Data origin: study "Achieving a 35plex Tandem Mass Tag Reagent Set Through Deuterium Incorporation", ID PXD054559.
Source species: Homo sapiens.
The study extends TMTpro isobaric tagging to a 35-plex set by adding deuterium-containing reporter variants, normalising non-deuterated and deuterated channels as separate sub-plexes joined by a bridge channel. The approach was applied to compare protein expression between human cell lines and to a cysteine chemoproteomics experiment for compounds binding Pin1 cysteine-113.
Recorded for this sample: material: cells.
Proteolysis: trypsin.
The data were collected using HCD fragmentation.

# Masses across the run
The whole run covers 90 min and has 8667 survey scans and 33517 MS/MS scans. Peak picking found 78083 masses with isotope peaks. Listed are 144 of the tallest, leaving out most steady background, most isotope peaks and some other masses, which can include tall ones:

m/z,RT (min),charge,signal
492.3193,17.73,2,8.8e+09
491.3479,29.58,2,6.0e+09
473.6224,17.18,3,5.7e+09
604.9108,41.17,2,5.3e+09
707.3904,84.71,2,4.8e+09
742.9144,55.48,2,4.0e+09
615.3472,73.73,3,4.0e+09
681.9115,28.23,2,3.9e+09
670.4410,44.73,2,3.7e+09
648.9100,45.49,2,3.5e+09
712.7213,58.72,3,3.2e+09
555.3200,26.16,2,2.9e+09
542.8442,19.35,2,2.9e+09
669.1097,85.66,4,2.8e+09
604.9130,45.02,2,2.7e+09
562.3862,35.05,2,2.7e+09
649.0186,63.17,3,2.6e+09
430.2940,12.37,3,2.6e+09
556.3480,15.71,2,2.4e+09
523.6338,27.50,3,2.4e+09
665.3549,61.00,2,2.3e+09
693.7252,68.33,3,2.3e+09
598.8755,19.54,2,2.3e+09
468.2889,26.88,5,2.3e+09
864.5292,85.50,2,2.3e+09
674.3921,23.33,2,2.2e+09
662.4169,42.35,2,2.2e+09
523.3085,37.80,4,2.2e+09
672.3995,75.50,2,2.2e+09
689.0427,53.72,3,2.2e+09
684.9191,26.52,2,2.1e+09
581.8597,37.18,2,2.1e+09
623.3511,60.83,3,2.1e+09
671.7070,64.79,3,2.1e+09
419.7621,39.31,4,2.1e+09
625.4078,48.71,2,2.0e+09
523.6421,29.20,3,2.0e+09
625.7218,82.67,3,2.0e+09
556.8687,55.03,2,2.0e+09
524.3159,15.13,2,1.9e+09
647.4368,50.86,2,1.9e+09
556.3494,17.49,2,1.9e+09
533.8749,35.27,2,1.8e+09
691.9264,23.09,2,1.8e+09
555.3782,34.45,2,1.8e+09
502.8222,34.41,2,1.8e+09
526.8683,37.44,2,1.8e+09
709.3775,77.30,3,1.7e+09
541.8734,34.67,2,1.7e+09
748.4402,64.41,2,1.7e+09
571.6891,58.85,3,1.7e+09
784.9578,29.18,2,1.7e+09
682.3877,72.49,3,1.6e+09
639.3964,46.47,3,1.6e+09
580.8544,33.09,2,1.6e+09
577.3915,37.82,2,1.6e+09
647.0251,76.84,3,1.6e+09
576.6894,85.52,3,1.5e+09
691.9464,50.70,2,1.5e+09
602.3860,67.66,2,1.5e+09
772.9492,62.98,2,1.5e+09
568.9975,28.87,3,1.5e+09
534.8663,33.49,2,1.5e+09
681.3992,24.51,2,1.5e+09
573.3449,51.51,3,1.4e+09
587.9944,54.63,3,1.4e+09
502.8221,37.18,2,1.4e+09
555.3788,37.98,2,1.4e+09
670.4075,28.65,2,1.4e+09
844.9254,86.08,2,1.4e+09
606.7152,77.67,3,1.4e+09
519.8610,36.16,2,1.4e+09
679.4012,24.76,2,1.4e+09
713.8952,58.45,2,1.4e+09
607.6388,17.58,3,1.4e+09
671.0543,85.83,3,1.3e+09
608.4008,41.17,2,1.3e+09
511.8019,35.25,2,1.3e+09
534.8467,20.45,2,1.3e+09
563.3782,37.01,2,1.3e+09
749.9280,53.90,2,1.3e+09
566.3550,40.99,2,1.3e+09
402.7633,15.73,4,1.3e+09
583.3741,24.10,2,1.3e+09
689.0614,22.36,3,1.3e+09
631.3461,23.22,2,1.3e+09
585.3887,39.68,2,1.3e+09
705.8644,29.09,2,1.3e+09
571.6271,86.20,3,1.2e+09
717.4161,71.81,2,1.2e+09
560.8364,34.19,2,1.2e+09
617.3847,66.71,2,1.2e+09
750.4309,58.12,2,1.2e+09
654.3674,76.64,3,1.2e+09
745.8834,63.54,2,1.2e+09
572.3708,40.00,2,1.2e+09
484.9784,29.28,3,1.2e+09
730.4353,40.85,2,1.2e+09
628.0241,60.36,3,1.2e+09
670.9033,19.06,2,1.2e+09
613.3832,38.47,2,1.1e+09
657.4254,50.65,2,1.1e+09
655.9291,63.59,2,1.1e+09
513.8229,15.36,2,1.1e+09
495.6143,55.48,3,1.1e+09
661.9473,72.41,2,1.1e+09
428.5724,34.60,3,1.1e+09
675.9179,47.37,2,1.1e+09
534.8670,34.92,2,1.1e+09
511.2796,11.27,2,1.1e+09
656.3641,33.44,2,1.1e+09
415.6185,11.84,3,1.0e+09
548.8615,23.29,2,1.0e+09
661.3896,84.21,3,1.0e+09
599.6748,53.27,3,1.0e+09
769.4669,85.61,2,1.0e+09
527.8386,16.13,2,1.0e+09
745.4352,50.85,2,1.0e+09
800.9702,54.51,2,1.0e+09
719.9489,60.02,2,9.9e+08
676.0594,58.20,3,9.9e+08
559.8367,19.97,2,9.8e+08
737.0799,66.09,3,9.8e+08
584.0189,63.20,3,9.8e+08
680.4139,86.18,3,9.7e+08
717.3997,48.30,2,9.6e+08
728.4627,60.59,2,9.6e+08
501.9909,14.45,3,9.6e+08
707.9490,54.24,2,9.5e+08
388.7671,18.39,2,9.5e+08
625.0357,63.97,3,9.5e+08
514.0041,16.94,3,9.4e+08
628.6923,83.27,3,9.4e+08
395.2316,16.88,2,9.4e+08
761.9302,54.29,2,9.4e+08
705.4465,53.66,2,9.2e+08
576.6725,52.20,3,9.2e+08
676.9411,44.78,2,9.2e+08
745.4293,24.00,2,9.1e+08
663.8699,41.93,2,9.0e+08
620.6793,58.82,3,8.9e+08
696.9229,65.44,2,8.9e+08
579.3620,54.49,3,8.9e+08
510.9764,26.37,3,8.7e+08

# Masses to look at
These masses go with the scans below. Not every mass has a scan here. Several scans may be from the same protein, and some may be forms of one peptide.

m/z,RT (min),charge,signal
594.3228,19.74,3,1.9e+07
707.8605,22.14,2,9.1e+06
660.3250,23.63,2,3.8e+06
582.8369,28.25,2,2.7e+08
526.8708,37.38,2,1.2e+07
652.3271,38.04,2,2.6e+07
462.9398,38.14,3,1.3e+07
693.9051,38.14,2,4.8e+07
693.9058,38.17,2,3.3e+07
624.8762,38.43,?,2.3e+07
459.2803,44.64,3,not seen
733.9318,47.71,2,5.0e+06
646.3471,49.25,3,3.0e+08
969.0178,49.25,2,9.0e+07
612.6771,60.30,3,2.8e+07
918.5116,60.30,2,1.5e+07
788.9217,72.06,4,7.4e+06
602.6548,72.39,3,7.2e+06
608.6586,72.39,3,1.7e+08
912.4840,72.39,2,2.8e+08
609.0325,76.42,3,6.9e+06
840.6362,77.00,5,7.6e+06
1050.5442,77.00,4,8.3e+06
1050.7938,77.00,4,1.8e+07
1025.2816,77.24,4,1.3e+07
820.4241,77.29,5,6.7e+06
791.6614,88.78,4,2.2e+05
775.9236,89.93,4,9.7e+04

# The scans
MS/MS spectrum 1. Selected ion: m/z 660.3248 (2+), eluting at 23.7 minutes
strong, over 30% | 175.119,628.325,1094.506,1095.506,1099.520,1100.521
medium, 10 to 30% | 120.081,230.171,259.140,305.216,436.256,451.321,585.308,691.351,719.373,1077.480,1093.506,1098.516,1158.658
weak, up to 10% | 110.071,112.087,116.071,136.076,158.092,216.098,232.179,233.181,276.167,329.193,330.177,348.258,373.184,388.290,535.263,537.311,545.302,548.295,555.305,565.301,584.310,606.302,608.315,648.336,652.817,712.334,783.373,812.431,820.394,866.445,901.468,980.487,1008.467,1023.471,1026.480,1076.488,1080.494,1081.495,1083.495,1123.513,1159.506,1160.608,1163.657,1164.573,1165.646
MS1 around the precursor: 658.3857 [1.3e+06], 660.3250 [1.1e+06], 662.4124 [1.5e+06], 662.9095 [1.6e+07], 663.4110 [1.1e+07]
Putative peptide: [+304.2071]-MEM[+15.9949]AFNTR [0.99]
From: Neurolysin, mitochondrial (NLN, Q9BYT8)
Fragment annotation: 112.087 is imm R-NH3; 120.081 is imm F; 158.092 is y1-NH3; 175.119 is y1; 259.140 is y2-NH3; 276.167 is y2; 305.216 is whole tag; 373.184 is y3-NH3; 436.256 is b1; 537.311 is a2; 565.301 is b2; 608.315 is y5; 628.325 is parent-CH4SO++; 648.336 is b3-CH4SO; 691.351 is y6-CH4SO; 712.334 is b3; 719.373 is b4-CH4SO; 783.373 is b4; 820.394 is y7-CH4SO; 866.445 is b5-CH4SO; 980.487 is b6-CH4SO; 1026.480 is b6-H2O

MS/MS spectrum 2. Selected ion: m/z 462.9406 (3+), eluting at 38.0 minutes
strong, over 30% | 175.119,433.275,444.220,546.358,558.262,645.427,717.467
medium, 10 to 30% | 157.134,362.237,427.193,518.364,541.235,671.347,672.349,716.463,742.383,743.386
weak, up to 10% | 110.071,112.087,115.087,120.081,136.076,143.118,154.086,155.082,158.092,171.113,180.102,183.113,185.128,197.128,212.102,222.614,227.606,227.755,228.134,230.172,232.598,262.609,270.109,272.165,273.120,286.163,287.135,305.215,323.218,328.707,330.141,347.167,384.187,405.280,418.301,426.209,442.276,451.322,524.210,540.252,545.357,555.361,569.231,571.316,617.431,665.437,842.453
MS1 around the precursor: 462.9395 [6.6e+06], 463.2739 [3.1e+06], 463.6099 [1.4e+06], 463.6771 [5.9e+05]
Putative peptide: [+304.2071]-GALVAINPGDR [0.99]
From: Thiopurine S-methyltransferase (TPMT, P51580)
Fragment annotation: 112.087 is imm R-NH3; 143.118 is internal-VA-CO; 155.082 is internal-PG; 157.134 is internal-AL-CO; 158.092 is y1-NH3; 171.113 is internal-VA; 175.119 is y1; 185.128 is internal-AL; 212.102 is internal-NP; 222.614 is y4++; 228.134 is internal-IN; 270.109 is internal-PGD; 273.120 is y2-NH3; 305.215 is whole tag; 330.141 is y3-NH3; 347.167 is y3; 362.237 is b1; 405.280 is a2; 426.209 is y4-H2O; 427.193 is y4-NH3; 433.275 is b2; 444.220 is y4; 518.364 is a3; 540.252 is y5-H2O; 541.235 is y5-NH3; 546.358 is b3; 558.262 is y5; 617.431 is a4; 645.427 is b4; 671.347 is y6; 716.463 is b5; 742.383 is y7

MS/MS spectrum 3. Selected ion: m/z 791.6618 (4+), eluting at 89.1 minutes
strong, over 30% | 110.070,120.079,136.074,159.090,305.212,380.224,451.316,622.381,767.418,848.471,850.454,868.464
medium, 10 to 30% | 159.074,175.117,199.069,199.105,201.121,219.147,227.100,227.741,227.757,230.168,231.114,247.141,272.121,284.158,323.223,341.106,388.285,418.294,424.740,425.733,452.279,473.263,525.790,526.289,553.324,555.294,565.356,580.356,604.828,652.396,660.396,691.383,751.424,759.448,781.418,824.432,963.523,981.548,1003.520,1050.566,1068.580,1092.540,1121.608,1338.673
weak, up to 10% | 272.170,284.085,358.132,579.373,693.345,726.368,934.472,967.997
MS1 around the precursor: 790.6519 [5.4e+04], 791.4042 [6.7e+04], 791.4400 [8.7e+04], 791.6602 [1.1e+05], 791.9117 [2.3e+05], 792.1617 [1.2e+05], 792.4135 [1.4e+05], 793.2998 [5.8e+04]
Putative peptide: [+304.2071]-FTVDTISAGQGDVMVFVEDPEGNK[+304.2071] [0.99]
From: Filamin-B (FLNB, O75369)
Fragment annotation: 120.079 is imm F; 159.074 is internal-SA; 199.105 is internal-PE-CO; 201.121 is internal-TV; 219.147 is internal-VF-CO; 227.100 is internal-PE; 231.114 is internal-VM; 247.141 is internal-VF; 272.121 is internal-GDV; 305.212 is whole tag; 358.132 is internal-GQGD; 424.740 is y5++; 451.316 is y1; 452.279 is b1; 553.324 is b2; 565.356 is y2; 622.381 is y3; 652.396 is b3; 751.424 is y4; 767.418 is b4; 848.471 is y5; 850.454 is b5-H2O; 868.464 is b5; 981.548 is b6; 1050.566 is b7-H2O; 1068.580 is b7; 1092.540 is y7; 1121.608 is b8-H2O; 1338.673 is y9

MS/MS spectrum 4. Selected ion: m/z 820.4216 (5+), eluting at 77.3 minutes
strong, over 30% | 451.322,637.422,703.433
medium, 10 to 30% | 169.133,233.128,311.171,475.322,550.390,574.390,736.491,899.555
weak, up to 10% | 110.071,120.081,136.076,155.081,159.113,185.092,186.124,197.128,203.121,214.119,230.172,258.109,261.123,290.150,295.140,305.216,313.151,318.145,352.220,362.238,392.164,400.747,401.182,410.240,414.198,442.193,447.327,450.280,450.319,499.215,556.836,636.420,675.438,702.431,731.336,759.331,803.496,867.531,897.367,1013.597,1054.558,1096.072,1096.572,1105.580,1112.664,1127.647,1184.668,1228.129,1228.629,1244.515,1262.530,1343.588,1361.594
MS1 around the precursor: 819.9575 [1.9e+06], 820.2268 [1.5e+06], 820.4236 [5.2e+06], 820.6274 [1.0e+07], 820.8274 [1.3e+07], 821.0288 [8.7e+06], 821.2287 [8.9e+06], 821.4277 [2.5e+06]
Putative peptide: [+304.2071]-GLVEPVNVVDNGDGTHTVTYTPSQEGPYMVSVK[+304.2071] [0.90]
From: Filamin-B (FLNB, O75369)
Fragment annotation: 110.071 is imm H; 136.076 is imm Y; 155.081 is internal-GP; 169.133 is internal-PV-CO; 185.092 is internal-PS; 186.124 is internal-VN-CO; 197.128 is internal-PV; 214.119 is internal-VN; 233.128 is internal-PY-CO; 258.109 is internal-QE; 261.123 is internal-PY; 295.140 is internal-PSQ-H2O; 305.216 is whole tag; 311.171 is internal-PVN; 313.151 is internal-PSQ; 318.145 is internal-GPY; 362.238 is b1; 392.164 is internal-PYM; 410.240 is internal-PVNV; 414.198 is internal-TPSQ; 442.193 is internal-PSQE; 447.327 is a2; 451.322 is y1; 475.322 is b2; 499.215 is internal-PSQEG; 550.390 is y2; 574.390 is b3; 637.422 is y3; 675.438 is a4; 703.433 is b4; 736.491 is y4; 867.531 is y5; 899.555 is b6; 1013.597 is b7; 1054.558 is b18++; 1096.072 is y17++; 1096.572 is b19-NH3++; 1112.664 is b8; 1127.647 is y7; 1184.668 is y8; 1228.129 is b21-H2O++; 1228.629 is b21-NH3++

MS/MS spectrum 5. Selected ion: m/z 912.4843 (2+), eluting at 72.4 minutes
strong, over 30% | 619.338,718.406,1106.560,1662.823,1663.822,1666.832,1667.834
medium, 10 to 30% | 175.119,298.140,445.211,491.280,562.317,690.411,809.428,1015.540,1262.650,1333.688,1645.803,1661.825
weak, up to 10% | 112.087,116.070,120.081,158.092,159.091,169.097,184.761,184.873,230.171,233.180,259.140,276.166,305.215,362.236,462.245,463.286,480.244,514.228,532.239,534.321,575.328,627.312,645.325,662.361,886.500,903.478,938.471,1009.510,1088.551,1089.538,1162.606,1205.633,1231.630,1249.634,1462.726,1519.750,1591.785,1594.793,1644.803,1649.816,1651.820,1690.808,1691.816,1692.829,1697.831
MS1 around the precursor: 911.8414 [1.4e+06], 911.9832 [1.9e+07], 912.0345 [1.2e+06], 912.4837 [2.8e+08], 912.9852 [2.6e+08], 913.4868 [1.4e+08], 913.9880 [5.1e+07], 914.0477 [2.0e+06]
Putative peptide: [+304.2071]-GEAGVPAEFSIWTR [0.99]
From: Filamin-B (FLNB, O75369)
Fragment annotation: 112.087 is imm R-NH3; 120.081 is imm F; 158.092 is y1-NH3; 159.091 is imm W; 169.097 is internal-PA; 175.119 is y1; 259.140 is y2-NH3; 276.166 is y2; 298.140 is internal-PAE; 305.215 is whole tag; 362.236 is b1; 445.211 is internal-PAEF; 462.245 is y3; 463.286 is a2; 491.280 is b2; 532.239 is internal-PAEFS; 534.321 is a3; 562.317 is b3; 575.328 is y4; 619.338 is b4; 645.325 is internal-PAEFSI; 662.361 is y5; 690.411 is a5; 718.406 is b5; 809.428 is y6; 886.500 is b7; 903.478 is parent-H2O++; 938.471 is y7; 1009.510 is y8; 1015.540 is b8; 1088.551 is y9-H2O; 1089.538 is y9-NH3; 1106.560 is y9; 1162.606 is b9; 1205.633 is y10; 1231.630 is b10-H2O; 1249.634 is b10; 1262.650 is y11; 1333.688 is y12; 1462.726 is y13

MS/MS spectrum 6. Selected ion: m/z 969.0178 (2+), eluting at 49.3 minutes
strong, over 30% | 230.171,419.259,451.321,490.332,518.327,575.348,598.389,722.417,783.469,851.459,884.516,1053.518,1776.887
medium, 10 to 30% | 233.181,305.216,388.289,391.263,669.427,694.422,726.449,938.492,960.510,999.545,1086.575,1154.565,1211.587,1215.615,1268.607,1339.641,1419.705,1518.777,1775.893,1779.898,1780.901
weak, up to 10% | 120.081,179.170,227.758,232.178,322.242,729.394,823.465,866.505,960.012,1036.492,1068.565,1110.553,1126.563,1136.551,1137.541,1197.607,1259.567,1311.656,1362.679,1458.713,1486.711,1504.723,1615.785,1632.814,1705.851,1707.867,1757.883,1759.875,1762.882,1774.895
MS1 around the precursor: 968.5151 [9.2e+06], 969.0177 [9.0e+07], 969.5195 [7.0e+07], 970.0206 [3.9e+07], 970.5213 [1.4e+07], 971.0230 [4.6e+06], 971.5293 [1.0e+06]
Putative peptide: [+304.2071]-NVGFESDTGGAFK[+304.2071] [0.99]
From: Nuclear pore complex protein Nup50 (NUP50, Q9UKX7)
Fragment annotation: 120.081 is imm F; 305.216 is whole tag; 391.263 is a1; 419.259 is b1; 451.321 is y1; 490.332 is a2; 518.327 is b2; 575.348 is b3; 598.389 is y2; 669.427 is y3; 694.422 is a4; 722.417 is b4; 726.449 is y4; 783.469 is y5; 823.465 is a5; 851.459 is b5; 866.505 is y6-H2O; 884.516 is y6; 938.492 is b6; 960.012 is parent-H2O++; 960.510 is parent-NH3++; 999.545 is y7; 1036.492 is b7-NH3; 1053.518 is b7; 1068.565 is y8-H2O; 1086.575 is y8; 1136.551 is b8-H2O; 1137.541 is b8-NH3; 1154.565 is b8; 1197.607 is y9-H2O; 1211.587 is b9; 1215.615 is y9; 1268.607 is b10; 1311.656 is a11; 1339.641 is b11; 1362.679 is y10; 1419.705 is y11; 1458.713 is a12; 1486.711 is b12; 1518.777 is y12

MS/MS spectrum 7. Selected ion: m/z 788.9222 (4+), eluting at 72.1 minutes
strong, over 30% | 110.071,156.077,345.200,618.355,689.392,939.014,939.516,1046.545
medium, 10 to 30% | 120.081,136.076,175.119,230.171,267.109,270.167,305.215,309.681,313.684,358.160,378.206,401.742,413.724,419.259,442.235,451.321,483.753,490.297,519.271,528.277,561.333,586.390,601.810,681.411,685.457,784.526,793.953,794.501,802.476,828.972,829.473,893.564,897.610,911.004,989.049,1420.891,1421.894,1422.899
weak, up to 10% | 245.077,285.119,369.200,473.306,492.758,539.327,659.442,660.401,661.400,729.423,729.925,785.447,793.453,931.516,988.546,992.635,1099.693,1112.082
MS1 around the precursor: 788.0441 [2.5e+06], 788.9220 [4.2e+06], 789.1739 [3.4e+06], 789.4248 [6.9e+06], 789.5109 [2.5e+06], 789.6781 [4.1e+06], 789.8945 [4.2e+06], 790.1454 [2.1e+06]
Putative peptide: [+304.2071]-NAQAIEDMVGYAQETQHEK[+304.2071]ILR [0.99]
From: 26S proteasome non-ATPase regulatory subunit 1 (PSMD1, Q99460)
Fragment annotation: 110.071 is imm H; 136.076 is imm Y; 175.119 is y1; 305.215 is whole tag; 358.160 is internal-IED; 419.259 is b1; 473.306 is y5-NH3++; 490.297 is b2; 618.355 is b3; 661.400 is a4; 689.392 is b4; 729.423 is y9++; 729.925 is y9++ 13C; 785.447 is b5-NH3; 793.453 is y10++; 793.953 is y10++ 13C; 802.476 is b5; 828.972 is y11++; 829.473 is y11++ 13C; 931.516 is b6; 939.014 is y13++; 939.516 is y13++ 13C; 988.546 is y14++; 989.049 is y14++ 13C; 1046.545 is b7; 1099.693 is y6

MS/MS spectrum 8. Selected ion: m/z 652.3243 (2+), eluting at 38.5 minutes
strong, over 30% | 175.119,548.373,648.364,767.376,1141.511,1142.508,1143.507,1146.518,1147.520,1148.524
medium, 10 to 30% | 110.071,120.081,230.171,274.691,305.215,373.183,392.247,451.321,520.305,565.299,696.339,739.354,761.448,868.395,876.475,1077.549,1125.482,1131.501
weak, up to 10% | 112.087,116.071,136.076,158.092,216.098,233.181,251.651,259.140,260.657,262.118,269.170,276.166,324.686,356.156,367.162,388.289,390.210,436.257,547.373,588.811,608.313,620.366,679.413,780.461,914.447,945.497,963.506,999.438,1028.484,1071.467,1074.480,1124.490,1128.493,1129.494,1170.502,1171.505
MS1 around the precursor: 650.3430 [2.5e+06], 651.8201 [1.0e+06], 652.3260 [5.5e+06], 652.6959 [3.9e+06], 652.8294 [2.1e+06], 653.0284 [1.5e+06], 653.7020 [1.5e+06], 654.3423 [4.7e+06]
Against scan 1, the neutral mass is about 16.00 Da lighter. The peaks in common include that scan's b1, b2, y1, y2 and y5. Shifted by that mass: scan 1's b3 to 696.339, b4 to 767.376.
Putative peptide: [+304.2071]-MEMAFNTR [0.99]
From: Neurolysin, mitochondrial (NLN, Q9BYT8)
Fragment annotation: 112.087 is imm R-NH3; 120.081 is imm F; 158.092 is y1-NH3; 175.119 is y1; 259.140 is y2-NH3; 276.166 is y2; 305.215 is whole tag; 373.183 is y3-NH3; 390.210 is y3; 436.257 is b1; 565.299 is b2; 608.313 is y5; 696.339 is b3; 739.354 is y6; 767.376 is b4; 868.395 is y7; 914.447 is b5; 1028.484 is b6
Likely also present: [+304.2071]-SQQLDSNVTMPK[+304.2071] [z=3] - 451.321 is y1; 520.305 is b2; 548.373 is y2; 648.364 is b3; 679.413 is y3; 761.448 is b4; 780.461 is y4; 876.475 is b5; 963.506 is b6; 1077.549 is b7

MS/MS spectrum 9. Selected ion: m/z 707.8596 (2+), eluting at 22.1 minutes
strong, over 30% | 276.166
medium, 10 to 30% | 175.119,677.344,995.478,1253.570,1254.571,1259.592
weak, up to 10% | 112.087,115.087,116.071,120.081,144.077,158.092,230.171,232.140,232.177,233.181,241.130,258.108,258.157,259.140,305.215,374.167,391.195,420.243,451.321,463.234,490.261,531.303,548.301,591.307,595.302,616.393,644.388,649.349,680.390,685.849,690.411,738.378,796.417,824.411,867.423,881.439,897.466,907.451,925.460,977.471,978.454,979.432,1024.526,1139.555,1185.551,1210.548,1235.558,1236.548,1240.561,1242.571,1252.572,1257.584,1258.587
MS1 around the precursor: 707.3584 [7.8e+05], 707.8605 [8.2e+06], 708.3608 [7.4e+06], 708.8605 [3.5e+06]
Putative peptide: [+304.2071]-DQEFTVDTR [0.99]
From: Filamin-B (FLNB, O75369)
Fragment annotation: 112.087 is imm R-NH3; 120.081 is imm F; 158.092 is y1-NH3; 175.119 is y1; 258.108 is internal-QE; 258.157 is y2-H2O; 259.140 is y2-NH3; 276.166 is y2; 305.215 is whole tag; 374.167 is y3-NH3; 391.195 is y3; 420.243 is b1; 490.261 is y4; 548.301 is b2; 591.307 is y5; 649.349 is a3; 677.344 is b3; 738.378 is y6; 796.417 is a4; 824.411 is b4; 867.423 is y7; 897.466 is a5; 907.451 is b5-H2O; 925.460 is b5; 977.471 is y8-H2O; 978.454 is y8-NH3; 995.478 is y8; 1024.526 is b6; 1139.555 is b7

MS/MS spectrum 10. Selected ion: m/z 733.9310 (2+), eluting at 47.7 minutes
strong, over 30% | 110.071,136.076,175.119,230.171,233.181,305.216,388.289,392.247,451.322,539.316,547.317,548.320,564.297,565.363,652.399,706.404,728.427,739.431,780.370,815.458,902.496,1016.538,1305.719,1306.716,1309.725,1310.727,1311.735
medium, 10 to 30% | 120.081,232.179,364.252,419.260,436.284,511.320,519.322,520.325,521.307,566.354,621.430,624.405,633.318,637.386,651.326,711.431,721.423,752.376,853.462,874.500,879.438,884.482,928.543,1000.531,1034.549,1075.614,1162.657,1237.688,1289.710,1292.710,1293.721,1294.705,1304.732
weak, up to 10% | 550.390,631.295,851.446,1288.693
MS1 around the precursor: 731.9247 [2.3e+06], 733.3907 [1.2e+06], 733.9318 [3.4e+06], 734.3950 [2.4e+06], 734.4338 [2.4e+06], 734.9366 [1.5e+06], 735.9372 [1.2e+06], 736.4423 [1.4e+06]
Putative peptide: [+304.2071]-SFLSYNK[+304.2071] [0.99]
From: RUN and FYVE domain-containing protein 2 (RUFY2, Q8WXA3)
Fragment annotation: 120.081 is imm F; 136.076 is imm Y; 305.216 is whole tag; 364.252 is a1; 392.247 is b1; 451.322 is y1; 511.320 is a2; 521.307 is b2-H2O; 539.316 is b2; 565.363 is y2; 624.405 is a3; 652.399 is b3; 721.423 is b4-H2O; 728.427 is y3; 739.431 is b4; 815.458 is y4; 874.500 is a5; 884.482 is b5-H2O; 902.496 is b5; 928.543 is y5; 1016.538 is b6; 1075.614 is y6

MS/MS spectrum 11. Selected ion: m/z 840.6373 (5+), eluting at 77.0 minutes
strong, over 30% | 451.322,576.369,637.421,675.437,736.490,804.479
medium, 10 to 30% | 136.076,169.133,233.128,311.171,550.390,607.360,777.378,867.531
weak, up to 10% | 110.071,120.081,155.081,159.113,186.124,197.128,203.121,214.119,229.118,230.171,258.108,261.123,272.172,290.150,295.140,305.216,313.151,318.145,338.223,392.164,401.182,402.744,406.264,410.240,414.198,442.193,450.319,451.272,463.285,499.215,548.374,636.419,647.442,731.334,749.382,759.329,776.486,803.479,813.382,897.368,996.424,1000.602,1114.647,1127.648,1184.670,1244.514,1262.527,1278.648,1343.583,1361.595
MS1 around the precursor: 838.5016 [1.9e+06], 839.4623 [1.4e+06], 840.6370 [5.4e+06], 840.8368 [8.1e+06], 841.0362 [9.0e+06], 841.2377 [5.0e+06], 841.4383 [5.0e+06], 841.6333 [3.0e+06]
Against scan 4, this peptide measures about 101.08 Da heavier. Shared peaks include that scan's y1, y2, y3, y4, y5, y7 and y8.
Putative peptide: [+304.2071]-TGLVEPVNVVDNGDGTHTVTYTPSQEGPYMVSVK[+304.2071] [0.90]
From: a variant or close relative of Filamin-B (FLNB, O75369)
Fragment annotation: 110.071 is imm H; 136.076 is imm Y; 155.081 is internal-GP; 169.133 is internal-PV-CO; 186.124 is internal-VN-CO; 197.128 is internal-PV; 214.119 is internal-VN; 229.118 is internal-VE; 233.128 is internal-PY-CO; 258.108 is internal-QE; 261.123 is internal-PY; 295.140 is internal-PSQ-H2O; 305.216 is whole tag; 311.171 is internal-PVN; 313.151 is internal-PSQ; 318.145 is internal-GPY; 392.164 is internal-PYM; 406.264 is b1; 410.240 is internal-PVNV; 414.198 is internal-TPSQ; 442.193 is internal-PSQE; 451.322 is y1; 463.285 is b2; 499.215 is internal-PSQEG; 548.374 is a3; 550.390 is y2; 576.369 is b3; 637.421 is y3; 647.442 is a4; 675.437 is b4; 736.490 is y4; 776.486 is a5; 804.479 is b5; 867.531 is y5; 1000.602 is b7; 1114.647 is b8; 1127.648 is y7; 1184.670 is y8; 1278.648 is b22-H2O++

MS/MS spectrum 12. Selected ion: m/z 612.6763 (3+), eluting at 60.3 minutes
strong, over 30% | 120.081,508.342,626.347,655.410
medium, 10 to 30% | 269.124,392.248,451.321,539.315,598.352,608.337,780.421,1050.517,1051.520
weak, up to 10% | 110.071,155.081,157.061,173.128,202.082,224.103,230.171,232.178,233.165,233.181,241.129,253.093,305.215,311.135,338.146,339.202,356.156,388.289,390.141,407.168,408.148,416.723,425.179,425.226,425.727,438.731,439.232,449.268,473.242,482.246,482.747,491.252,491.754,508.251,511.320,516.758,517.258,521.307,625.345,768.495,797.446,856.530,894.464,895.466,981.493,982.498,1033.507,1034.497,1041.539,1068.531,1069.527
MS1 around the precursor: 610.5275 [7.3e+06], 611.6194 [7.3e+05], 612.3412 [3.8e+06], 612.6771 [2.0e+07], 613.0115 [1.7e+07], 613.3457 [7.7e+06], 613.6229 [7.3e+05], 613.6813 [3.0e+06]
Putative peptide: [+304.2071]-SFSPGNSSLFGK[+304.2071] [0.99]
From: Nuclear pore complex protein Nup50 (NUP50, Q9UKX7)
Fragment annotation: 120.081 is imm F; 155.081 is internal-PG; 202.082 is internal-NS; 269.124 is internal-PGN; 305.215 is whole tag; 356.156 is internal-SPGN; 392.248 is b1; 451.321 is y1; 508.342 is y2; 511.320 is a2; 521.307 is b2-H2O; 539.315 is b2; 598.352 is a3; 608.337 is b3-H2O; 626.347 is b3; 655.410 is y3; 768.495 is y4; 780.421 is b5; 894.464 is b6; 895.466 is b6 13C; 981.493 is b7; 982.498 is b7 13C; 1050.517 is b8-H2O; 1068.531 is b8; 1069.527 is b8 13C

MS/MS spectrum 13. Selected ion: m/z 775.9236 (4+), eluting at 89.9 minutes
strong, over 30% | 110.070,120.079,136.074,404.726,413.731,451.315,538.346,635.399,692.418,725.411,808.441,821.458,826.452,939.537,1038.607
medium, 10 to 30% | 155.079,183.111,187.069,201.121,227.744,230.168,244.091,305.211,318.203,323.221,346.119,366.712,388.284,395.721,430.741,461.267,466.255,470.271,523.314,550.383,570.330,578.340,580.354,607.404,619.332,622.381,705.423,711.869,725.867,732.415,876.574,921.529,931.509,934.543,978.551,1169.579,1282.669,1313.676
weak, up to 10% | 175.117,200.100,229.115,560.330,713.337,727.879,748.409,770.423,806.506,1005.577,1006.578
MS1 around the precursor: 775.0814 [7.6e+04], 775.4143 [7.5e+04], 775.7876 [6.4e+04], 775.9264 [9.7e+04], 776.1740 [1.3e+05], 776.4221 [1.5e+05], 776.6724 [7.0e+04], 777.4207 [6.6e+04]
Putative peptide: [+304.2071]-TATFTIVTEDAGEGGLDLAIEGPSK[+304.2071] [0.99]
From: Filamin-B (FLNB, O75369)
Fragment annotation: 120.079 is imm F; 155.079 is internal-GP; 183.111 is internal-VT-H2O; 187.069 is internal-DA; 201.121 is internal-VT; 229.115 is internal-LD; 244.091 is internal-DAG; 305.211 is whole tag; 318.203 is y3++; 346.119 is internal-TED; 451.315 is y1; 461.267 is internal-FTIV; 538.346 is y2; 560.330 is b3-H2O; 578.340 is b3; 635.399 is y3; 692.418 is y4; 725.411 is b4; 808.441 is b5-H2O; 821.458 is y5; 826.452 is b5; 921.529 is b6-H2O; 934.543 is y6; 939.537 is b6; 1005.577 is y7; 1006.578 is y7 13C; 1038.607 is b7

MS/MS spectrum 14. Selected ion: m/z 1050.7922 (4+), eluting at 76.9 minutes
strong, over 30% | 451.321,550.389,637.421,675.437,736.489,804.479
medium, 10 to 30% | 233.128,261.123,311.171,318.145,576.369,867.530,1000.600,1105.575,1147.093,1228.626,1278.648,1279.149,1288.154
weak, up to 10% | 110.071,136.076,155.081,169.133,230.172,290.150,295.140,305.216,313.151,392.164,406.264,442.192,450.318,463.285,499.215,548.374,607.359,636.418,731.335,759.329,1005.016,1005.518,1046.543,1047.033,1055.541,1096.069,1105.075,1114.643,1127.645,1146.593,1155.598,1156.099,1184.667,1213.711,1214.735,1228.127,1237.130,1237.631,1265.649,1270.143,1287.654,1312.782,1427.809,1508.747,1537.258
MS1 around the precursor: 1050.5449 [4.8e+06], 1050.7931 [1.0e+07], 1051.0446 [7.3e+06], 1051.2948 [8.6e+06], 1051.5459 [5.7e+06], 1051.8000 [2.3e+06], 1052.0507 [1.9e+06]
Putative peptide: [+304.2071]-TGLVEPVNVVDNGDGTHTVTYTPSQEGPYMVSVK[+304.2071] via the M+1 peak [0.80]; alternatively [+304.2071]-TGLVEPVNVVDNGDGTHTVTYTPSQ[+0.9840]EGPYMVSVK[+304.2071] [0.15]
Deamidation and a 13C precursor both add about 1 Da.
From: a variant or close relative of Filamin-B (FLNB, O75369)
Fragment annotation, assuming the first: 110.071 is imm H; 136.076 is imm Y; 155.081 is internal-GP; 233.128 is internal-PY-CO; 261.123 is internal-PY; 295.140 is internal-PSQ-H2O; 305.216 is whole tag; 311.171 is internal-PVN; 313.151 is internal-PSQ; 318.145 is internal-GPY; 392.164 is internal-PYM; 406.264 is b1; 442.192 is internal-PSQE; 451.321 is y1; 463.285 is b2; 499.215 is internal-PSQEG; 548.374 is a3; 550.389 is y2; 576.369 is b3; 637.421 is y3; 675.437 is b4; 736.489 is y4; 804.479 is b5; 867.530 is y5; 1000.600 is b7; 1005.016 is b17++; 1005.518 is b17++ 13C; 1046.543 is b18-H2O++; 1047.033 is b18-NH3++; 1055.541 is b18++; 1096.069 is y17++; 1105.075 is b19++; 1105.575 is b19++ 13C; 1114.643 is b8; 1127.645 is y7; 1146.593 is b20-H2O++; 1147.093 is b20-NH3++; 1155.598 is b20++; 1156.099 is b20++ 13C; 1184.667 is y8; 1213.711 is b9; 1228.127 is b21-H2O++; 1228.626 is b21-NH3++; 1237.130 is b21++; 1237.631 is b21++ 13C; 1278.648 is b22-H2O++; 1279.149 is b22-NH3++; 1287.654 is b22++; 1288.154 is b22++ 13C; 1312.782 is b10; 1427.809 is b11

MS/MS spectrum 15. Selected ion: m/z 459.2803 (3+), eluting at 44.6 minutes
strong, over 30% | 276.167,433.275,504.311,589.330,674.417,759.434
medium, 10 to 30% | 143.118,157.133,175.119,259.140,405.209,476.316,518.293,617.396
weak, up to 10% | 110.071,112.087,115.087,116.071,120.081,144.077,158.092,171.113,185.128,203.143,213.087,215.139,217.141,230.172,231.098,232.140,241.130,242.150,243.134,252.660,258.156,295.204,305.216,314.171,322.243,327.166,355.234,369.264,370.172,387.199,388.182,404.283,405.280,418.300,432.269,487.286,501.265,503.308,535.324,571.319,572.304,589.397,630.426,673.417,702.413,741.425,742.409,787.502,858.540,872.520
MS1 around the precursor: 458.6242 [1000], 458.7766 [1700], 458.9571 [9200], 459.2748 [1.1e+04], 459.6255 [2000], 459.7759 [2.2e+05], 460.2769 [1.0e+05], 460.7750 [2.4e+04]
Putative peptide: [+304.2071]-QAIGIALETR [0.99]
From: 26S proteasome non-ATPase regulatory subunit 1 (PSMD1, Q99460)
Fragment annotation: 112.087 is imm R-NH3; 143.118 is internal-IG-CO; 157.133 is internal-AI-CO; 158.092 is y1-NH3; 171.113 is internal-IG; 175.119 is y1; 185.128 is internal-AI; 213.087 is internal-ET-H2O; 215.139 is internal-LE-CO; 231.098 is internal-ET; 242.150 is internal-AIG; 243.134 is internal-LE; 258.156 is y2-H2O; 259.140 is y2-NH3; 276.167 is y2; 305.216 is whole tag; 314.171 is internal-ALE; 355.234 is internal-AIGI; 387.199 is y3-H2O; 388.182 is y3-NH3; 405.209 is y3; 405.280 is a1; 433.275 is b1; 476.316 is a2; 487.286 is b2-NH3; 501.265 is y4-NH3; 504.311 is b2; 518.293 is y4; 571.319 is y5-H2O; 572.304 is y5-NH3; 589.330 is y5; 589.397 is a3; 617.396 is b3; 674.417 is b4; 702.413 is y6; 741.425 is y7-H2O; 742.409 is y7-NH3; 759.434 is y7; 787.502 is b5; 858.540 is b6; 872.520 is y8

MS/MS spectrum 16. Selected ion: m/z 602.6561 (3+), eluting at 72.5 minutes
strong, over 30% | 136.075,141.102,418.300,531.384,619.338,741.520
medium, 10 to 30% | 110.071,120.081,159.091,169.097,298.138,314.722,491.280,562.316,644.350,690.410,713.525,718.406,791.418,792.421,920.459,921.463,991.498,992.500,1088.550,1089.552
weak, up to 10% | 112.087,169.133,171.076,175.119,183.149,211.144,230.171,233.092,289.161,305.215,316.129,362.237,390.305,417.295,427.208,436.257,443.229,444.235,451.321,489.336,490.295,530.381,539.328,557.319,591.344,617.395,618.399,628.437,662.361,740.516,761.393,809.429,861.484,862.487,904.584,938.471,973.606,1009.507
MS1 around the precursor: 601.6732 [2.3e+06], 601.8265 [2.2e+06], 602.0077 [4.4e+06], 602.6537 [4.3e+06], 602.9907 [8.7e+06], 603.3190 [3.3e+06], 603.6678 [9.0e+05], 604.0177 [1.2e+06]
Putative peptide: unidentified

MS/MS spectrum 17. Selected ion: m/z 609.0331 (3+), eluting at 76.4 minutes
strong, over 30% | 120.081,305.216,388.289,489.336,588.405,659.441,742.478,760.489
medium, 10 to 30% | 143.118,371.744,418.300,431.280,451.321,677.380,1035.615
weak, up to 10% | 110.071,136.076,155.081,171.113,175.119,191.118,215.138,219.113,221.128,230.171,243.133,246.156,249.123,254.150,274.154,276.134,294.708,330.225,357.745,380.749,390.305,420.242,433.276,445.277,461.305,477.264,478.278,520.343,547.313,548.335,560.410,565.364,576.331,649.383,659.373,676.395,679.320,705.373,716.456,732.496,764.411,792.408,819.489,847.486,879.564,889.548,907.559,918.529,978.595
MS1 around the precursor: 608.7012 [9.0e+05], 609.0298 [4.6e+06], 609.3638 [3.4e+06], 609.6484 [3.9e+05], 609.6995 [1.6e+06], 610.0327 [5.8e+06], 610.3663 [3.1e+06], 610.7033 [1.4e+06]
Putative peptide: [+304.2071]-LAVATFAGIEN[-17.0265]K[+304.2071] [0.35]
From: Electrogenic aspartate/glutamate antiporter SLC25A13, mitochondrial (SLC25A13, Q9UJS0), if the peptide is right
Fragment annotation: 120.081 is imm F; 143.118 is internal-AV-CO; 171.113 is internal-AV; 191.118 is internal-FA-CO; 215.138 is internal-IE-CO; 219.113 is internal-FA; 221.128 is internal-TF-CO; 243.133 is internal-IE; 249.123 is internal-TF; 276.134 is internal-FAG; 305.216 is whole tag; 390.305 is a1; 418.300 is b1; 451.321 is y1; 489.336 is b2; 548.335 is y2; 560.410 is a3; 588.405 is b3; 659.373 is y3-H2O; 659.441 is b4; 677.380 is y3; 732.496 is a5; 742.478 is b5-H2O; 760.489 is b5; 847.486 is y5; 879.564 is a6; 889.548 is b6-H2O; 907.559 is b6; 918.529 is y6; 978.595 is b7; 1035.615 is b8

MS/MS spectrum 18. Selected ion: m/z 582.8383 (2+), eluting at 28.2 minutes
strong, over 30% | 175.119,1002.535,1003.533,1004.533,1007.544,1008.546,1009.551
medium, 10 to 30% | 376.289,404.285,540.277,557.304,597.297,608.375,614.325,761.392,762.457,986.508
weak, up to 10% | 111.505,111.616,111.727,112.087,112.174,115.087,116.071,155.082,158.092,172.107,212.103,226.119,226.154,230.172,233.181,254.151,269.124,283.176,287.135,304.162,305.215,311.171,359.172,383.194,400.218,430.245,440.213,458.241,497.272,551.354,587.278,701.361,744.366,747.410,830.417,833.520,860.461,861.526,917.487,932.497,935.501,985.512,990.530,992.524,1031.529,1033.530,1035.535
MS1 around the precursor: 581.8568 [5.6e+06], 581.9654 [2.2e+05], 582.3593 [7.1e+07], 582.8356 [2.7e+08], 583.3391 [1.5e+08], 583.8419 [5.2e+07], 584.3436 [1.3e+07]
Putative peptide: [+304.2071]-VFGPGVER [0.99]
From: Filamin-B (FLNB, O75369)
Fragment annotation: 112.087 is imm R-NH3; 158.092 is y1-NH3; 175.119 is y1; 212.103 is internal-GPG; 254.151 is internal-PGV; 287.135 is y2-NH3; 304.162 is y2; 305.215 is whole tag; 311.171 is internal-GPGV; 359.172 is internal-FGPG; 376.289 is a1; 383.194 is internal-PGVE; 404.285 is b1; 540.277 is y5-NH3; 551.354 is b2; 557.304 is y5; 597.297 is y6-NH3; 608.375 is b3; 614.325 is y6; 744.366 is y7-NH3; 761.392 is y7; 762.457 is b5; 833.520 is a6; 861.526 is b6

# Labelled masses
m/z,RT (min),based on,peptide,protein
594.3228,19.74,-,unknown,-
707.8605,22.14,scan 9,[+304.2071]-DQEFTVDTR,FLNB
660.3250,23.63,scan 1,[+304.2071]-MEM[+15.9949]AFNTR,NLN
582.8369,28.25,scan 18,[+304.2071]-VFGPGVER,FLNB
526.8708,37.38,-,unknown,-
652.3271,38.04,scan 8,[+304.2071]-MEMAFNTR,NLN
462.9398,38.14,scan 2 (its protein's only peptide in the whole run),[+304.2071]-GALVAINPGDR,TPMT (rests on one peptide)
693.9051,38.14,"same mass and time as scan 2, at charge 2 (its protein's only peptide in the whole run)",[+304.2071]-GALVAINPGDR,TPMT (rests on one peptide)
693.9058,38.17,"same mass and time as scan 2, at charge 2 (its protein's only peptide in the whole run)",[+304.2071]-GALVAINPGDR,TPMT (rests on one peptide)
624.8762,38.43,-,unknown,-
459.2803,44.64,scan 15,[+304.2071]-QAIGIALETR,PSMD1
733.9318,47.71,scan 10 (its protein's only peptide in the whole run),[+304.2071]-SFLSYNK[+304.2071],RUFY2 (rests on one peptide)
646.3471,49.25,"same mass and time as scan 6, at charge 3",[+304.2071]-NVGFESDTGGAFK[+304.2071],NUP50
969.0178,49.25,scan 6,[+304.2071]-NVGFESDTGGAFK[+304.2071],NUP50
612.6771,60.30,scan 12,[+304.2071]-SFSPGNSSLFGK[+304.2071],NUP50
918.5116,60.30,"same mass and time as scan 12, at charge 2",[+304.2071]-SFSPGNSSLFGK[+304.2071],NUP50
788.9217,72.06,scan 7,[+304.2071]-NAQAIEDMVGYAQETQHEK[+304.2071]ILR,PSMD1
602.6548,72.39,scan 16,unknown,-
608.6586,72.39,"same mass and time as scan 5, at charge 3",[+304.2071]-GEAGVPAEFSIWTR,FLNB
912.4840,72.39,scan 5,[+304.2071]-GEAGVPAEFSIWTR,FLNB
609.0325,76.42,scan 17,[+304.2071]-LAVATFAGIEN[-17.0265]K[+304.2071] (only a guess),"SLC25A13, if the peptide is right"
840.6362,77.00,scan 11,[+304.2071]-TGLVEPVNVVDNGDGTHTVTYTPSQEGPYMVSVK[+304.2071],a variant or close relative of FLNB
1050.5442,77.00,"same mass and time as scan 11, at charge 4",[+304.2071]-TGLVEPVNVVDNGDGTHTVTYTPSQEGPYMVSVK[+304.2071],a variant or close relative of FLNB
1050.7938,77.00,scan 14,[+304.2071]-TGLVEPVNVVDNGDGTHTVTYTPSQEGPYMVSVK[+304.2071] via the M+1 peak (uncertain),a variant or close relative of FLNB
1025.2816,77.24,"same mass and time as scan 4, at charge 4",[+304.2071]-GLVEPVNVVDNGDGTHTVTYTPSQEGPYMVSVK[+304.2071],FLNB
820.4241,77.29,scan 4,[+304.2071]-GLVEPVNVVDNGDGTHTVTYTPSQEGPYMVSVK[+304.2071],FLNB
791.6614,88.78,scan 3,[+304.2071]-FTVDTISAGQGDVMVFVEDPEGNK[+304.2071],FLNB
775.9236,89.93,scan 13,[+304.2071]-TATFTIVTEDAGEGGLDLAIEGPSK[+304.2071],FLNB

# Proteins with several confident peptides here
- Scans 3, 4, 5, 9, 11, 13, 14 and 18: 7 peptides of Filamin-B (FLNB, O75369) or of its close relatives.
- Scans 6 and 12: 2 peptides of Nuclear pore complex protein Nup50 (NUP50, Q9UKX7). These scans cover residues 47-59 and 294-305 of its 468 residues.
- Scans 7 and 15: 2 peptides of 26S proteasome non-ATPase regulatory subunit 1 (PSMD1, Q99460). These scans cover residues 149-158 and 525-546 of its 953 residues.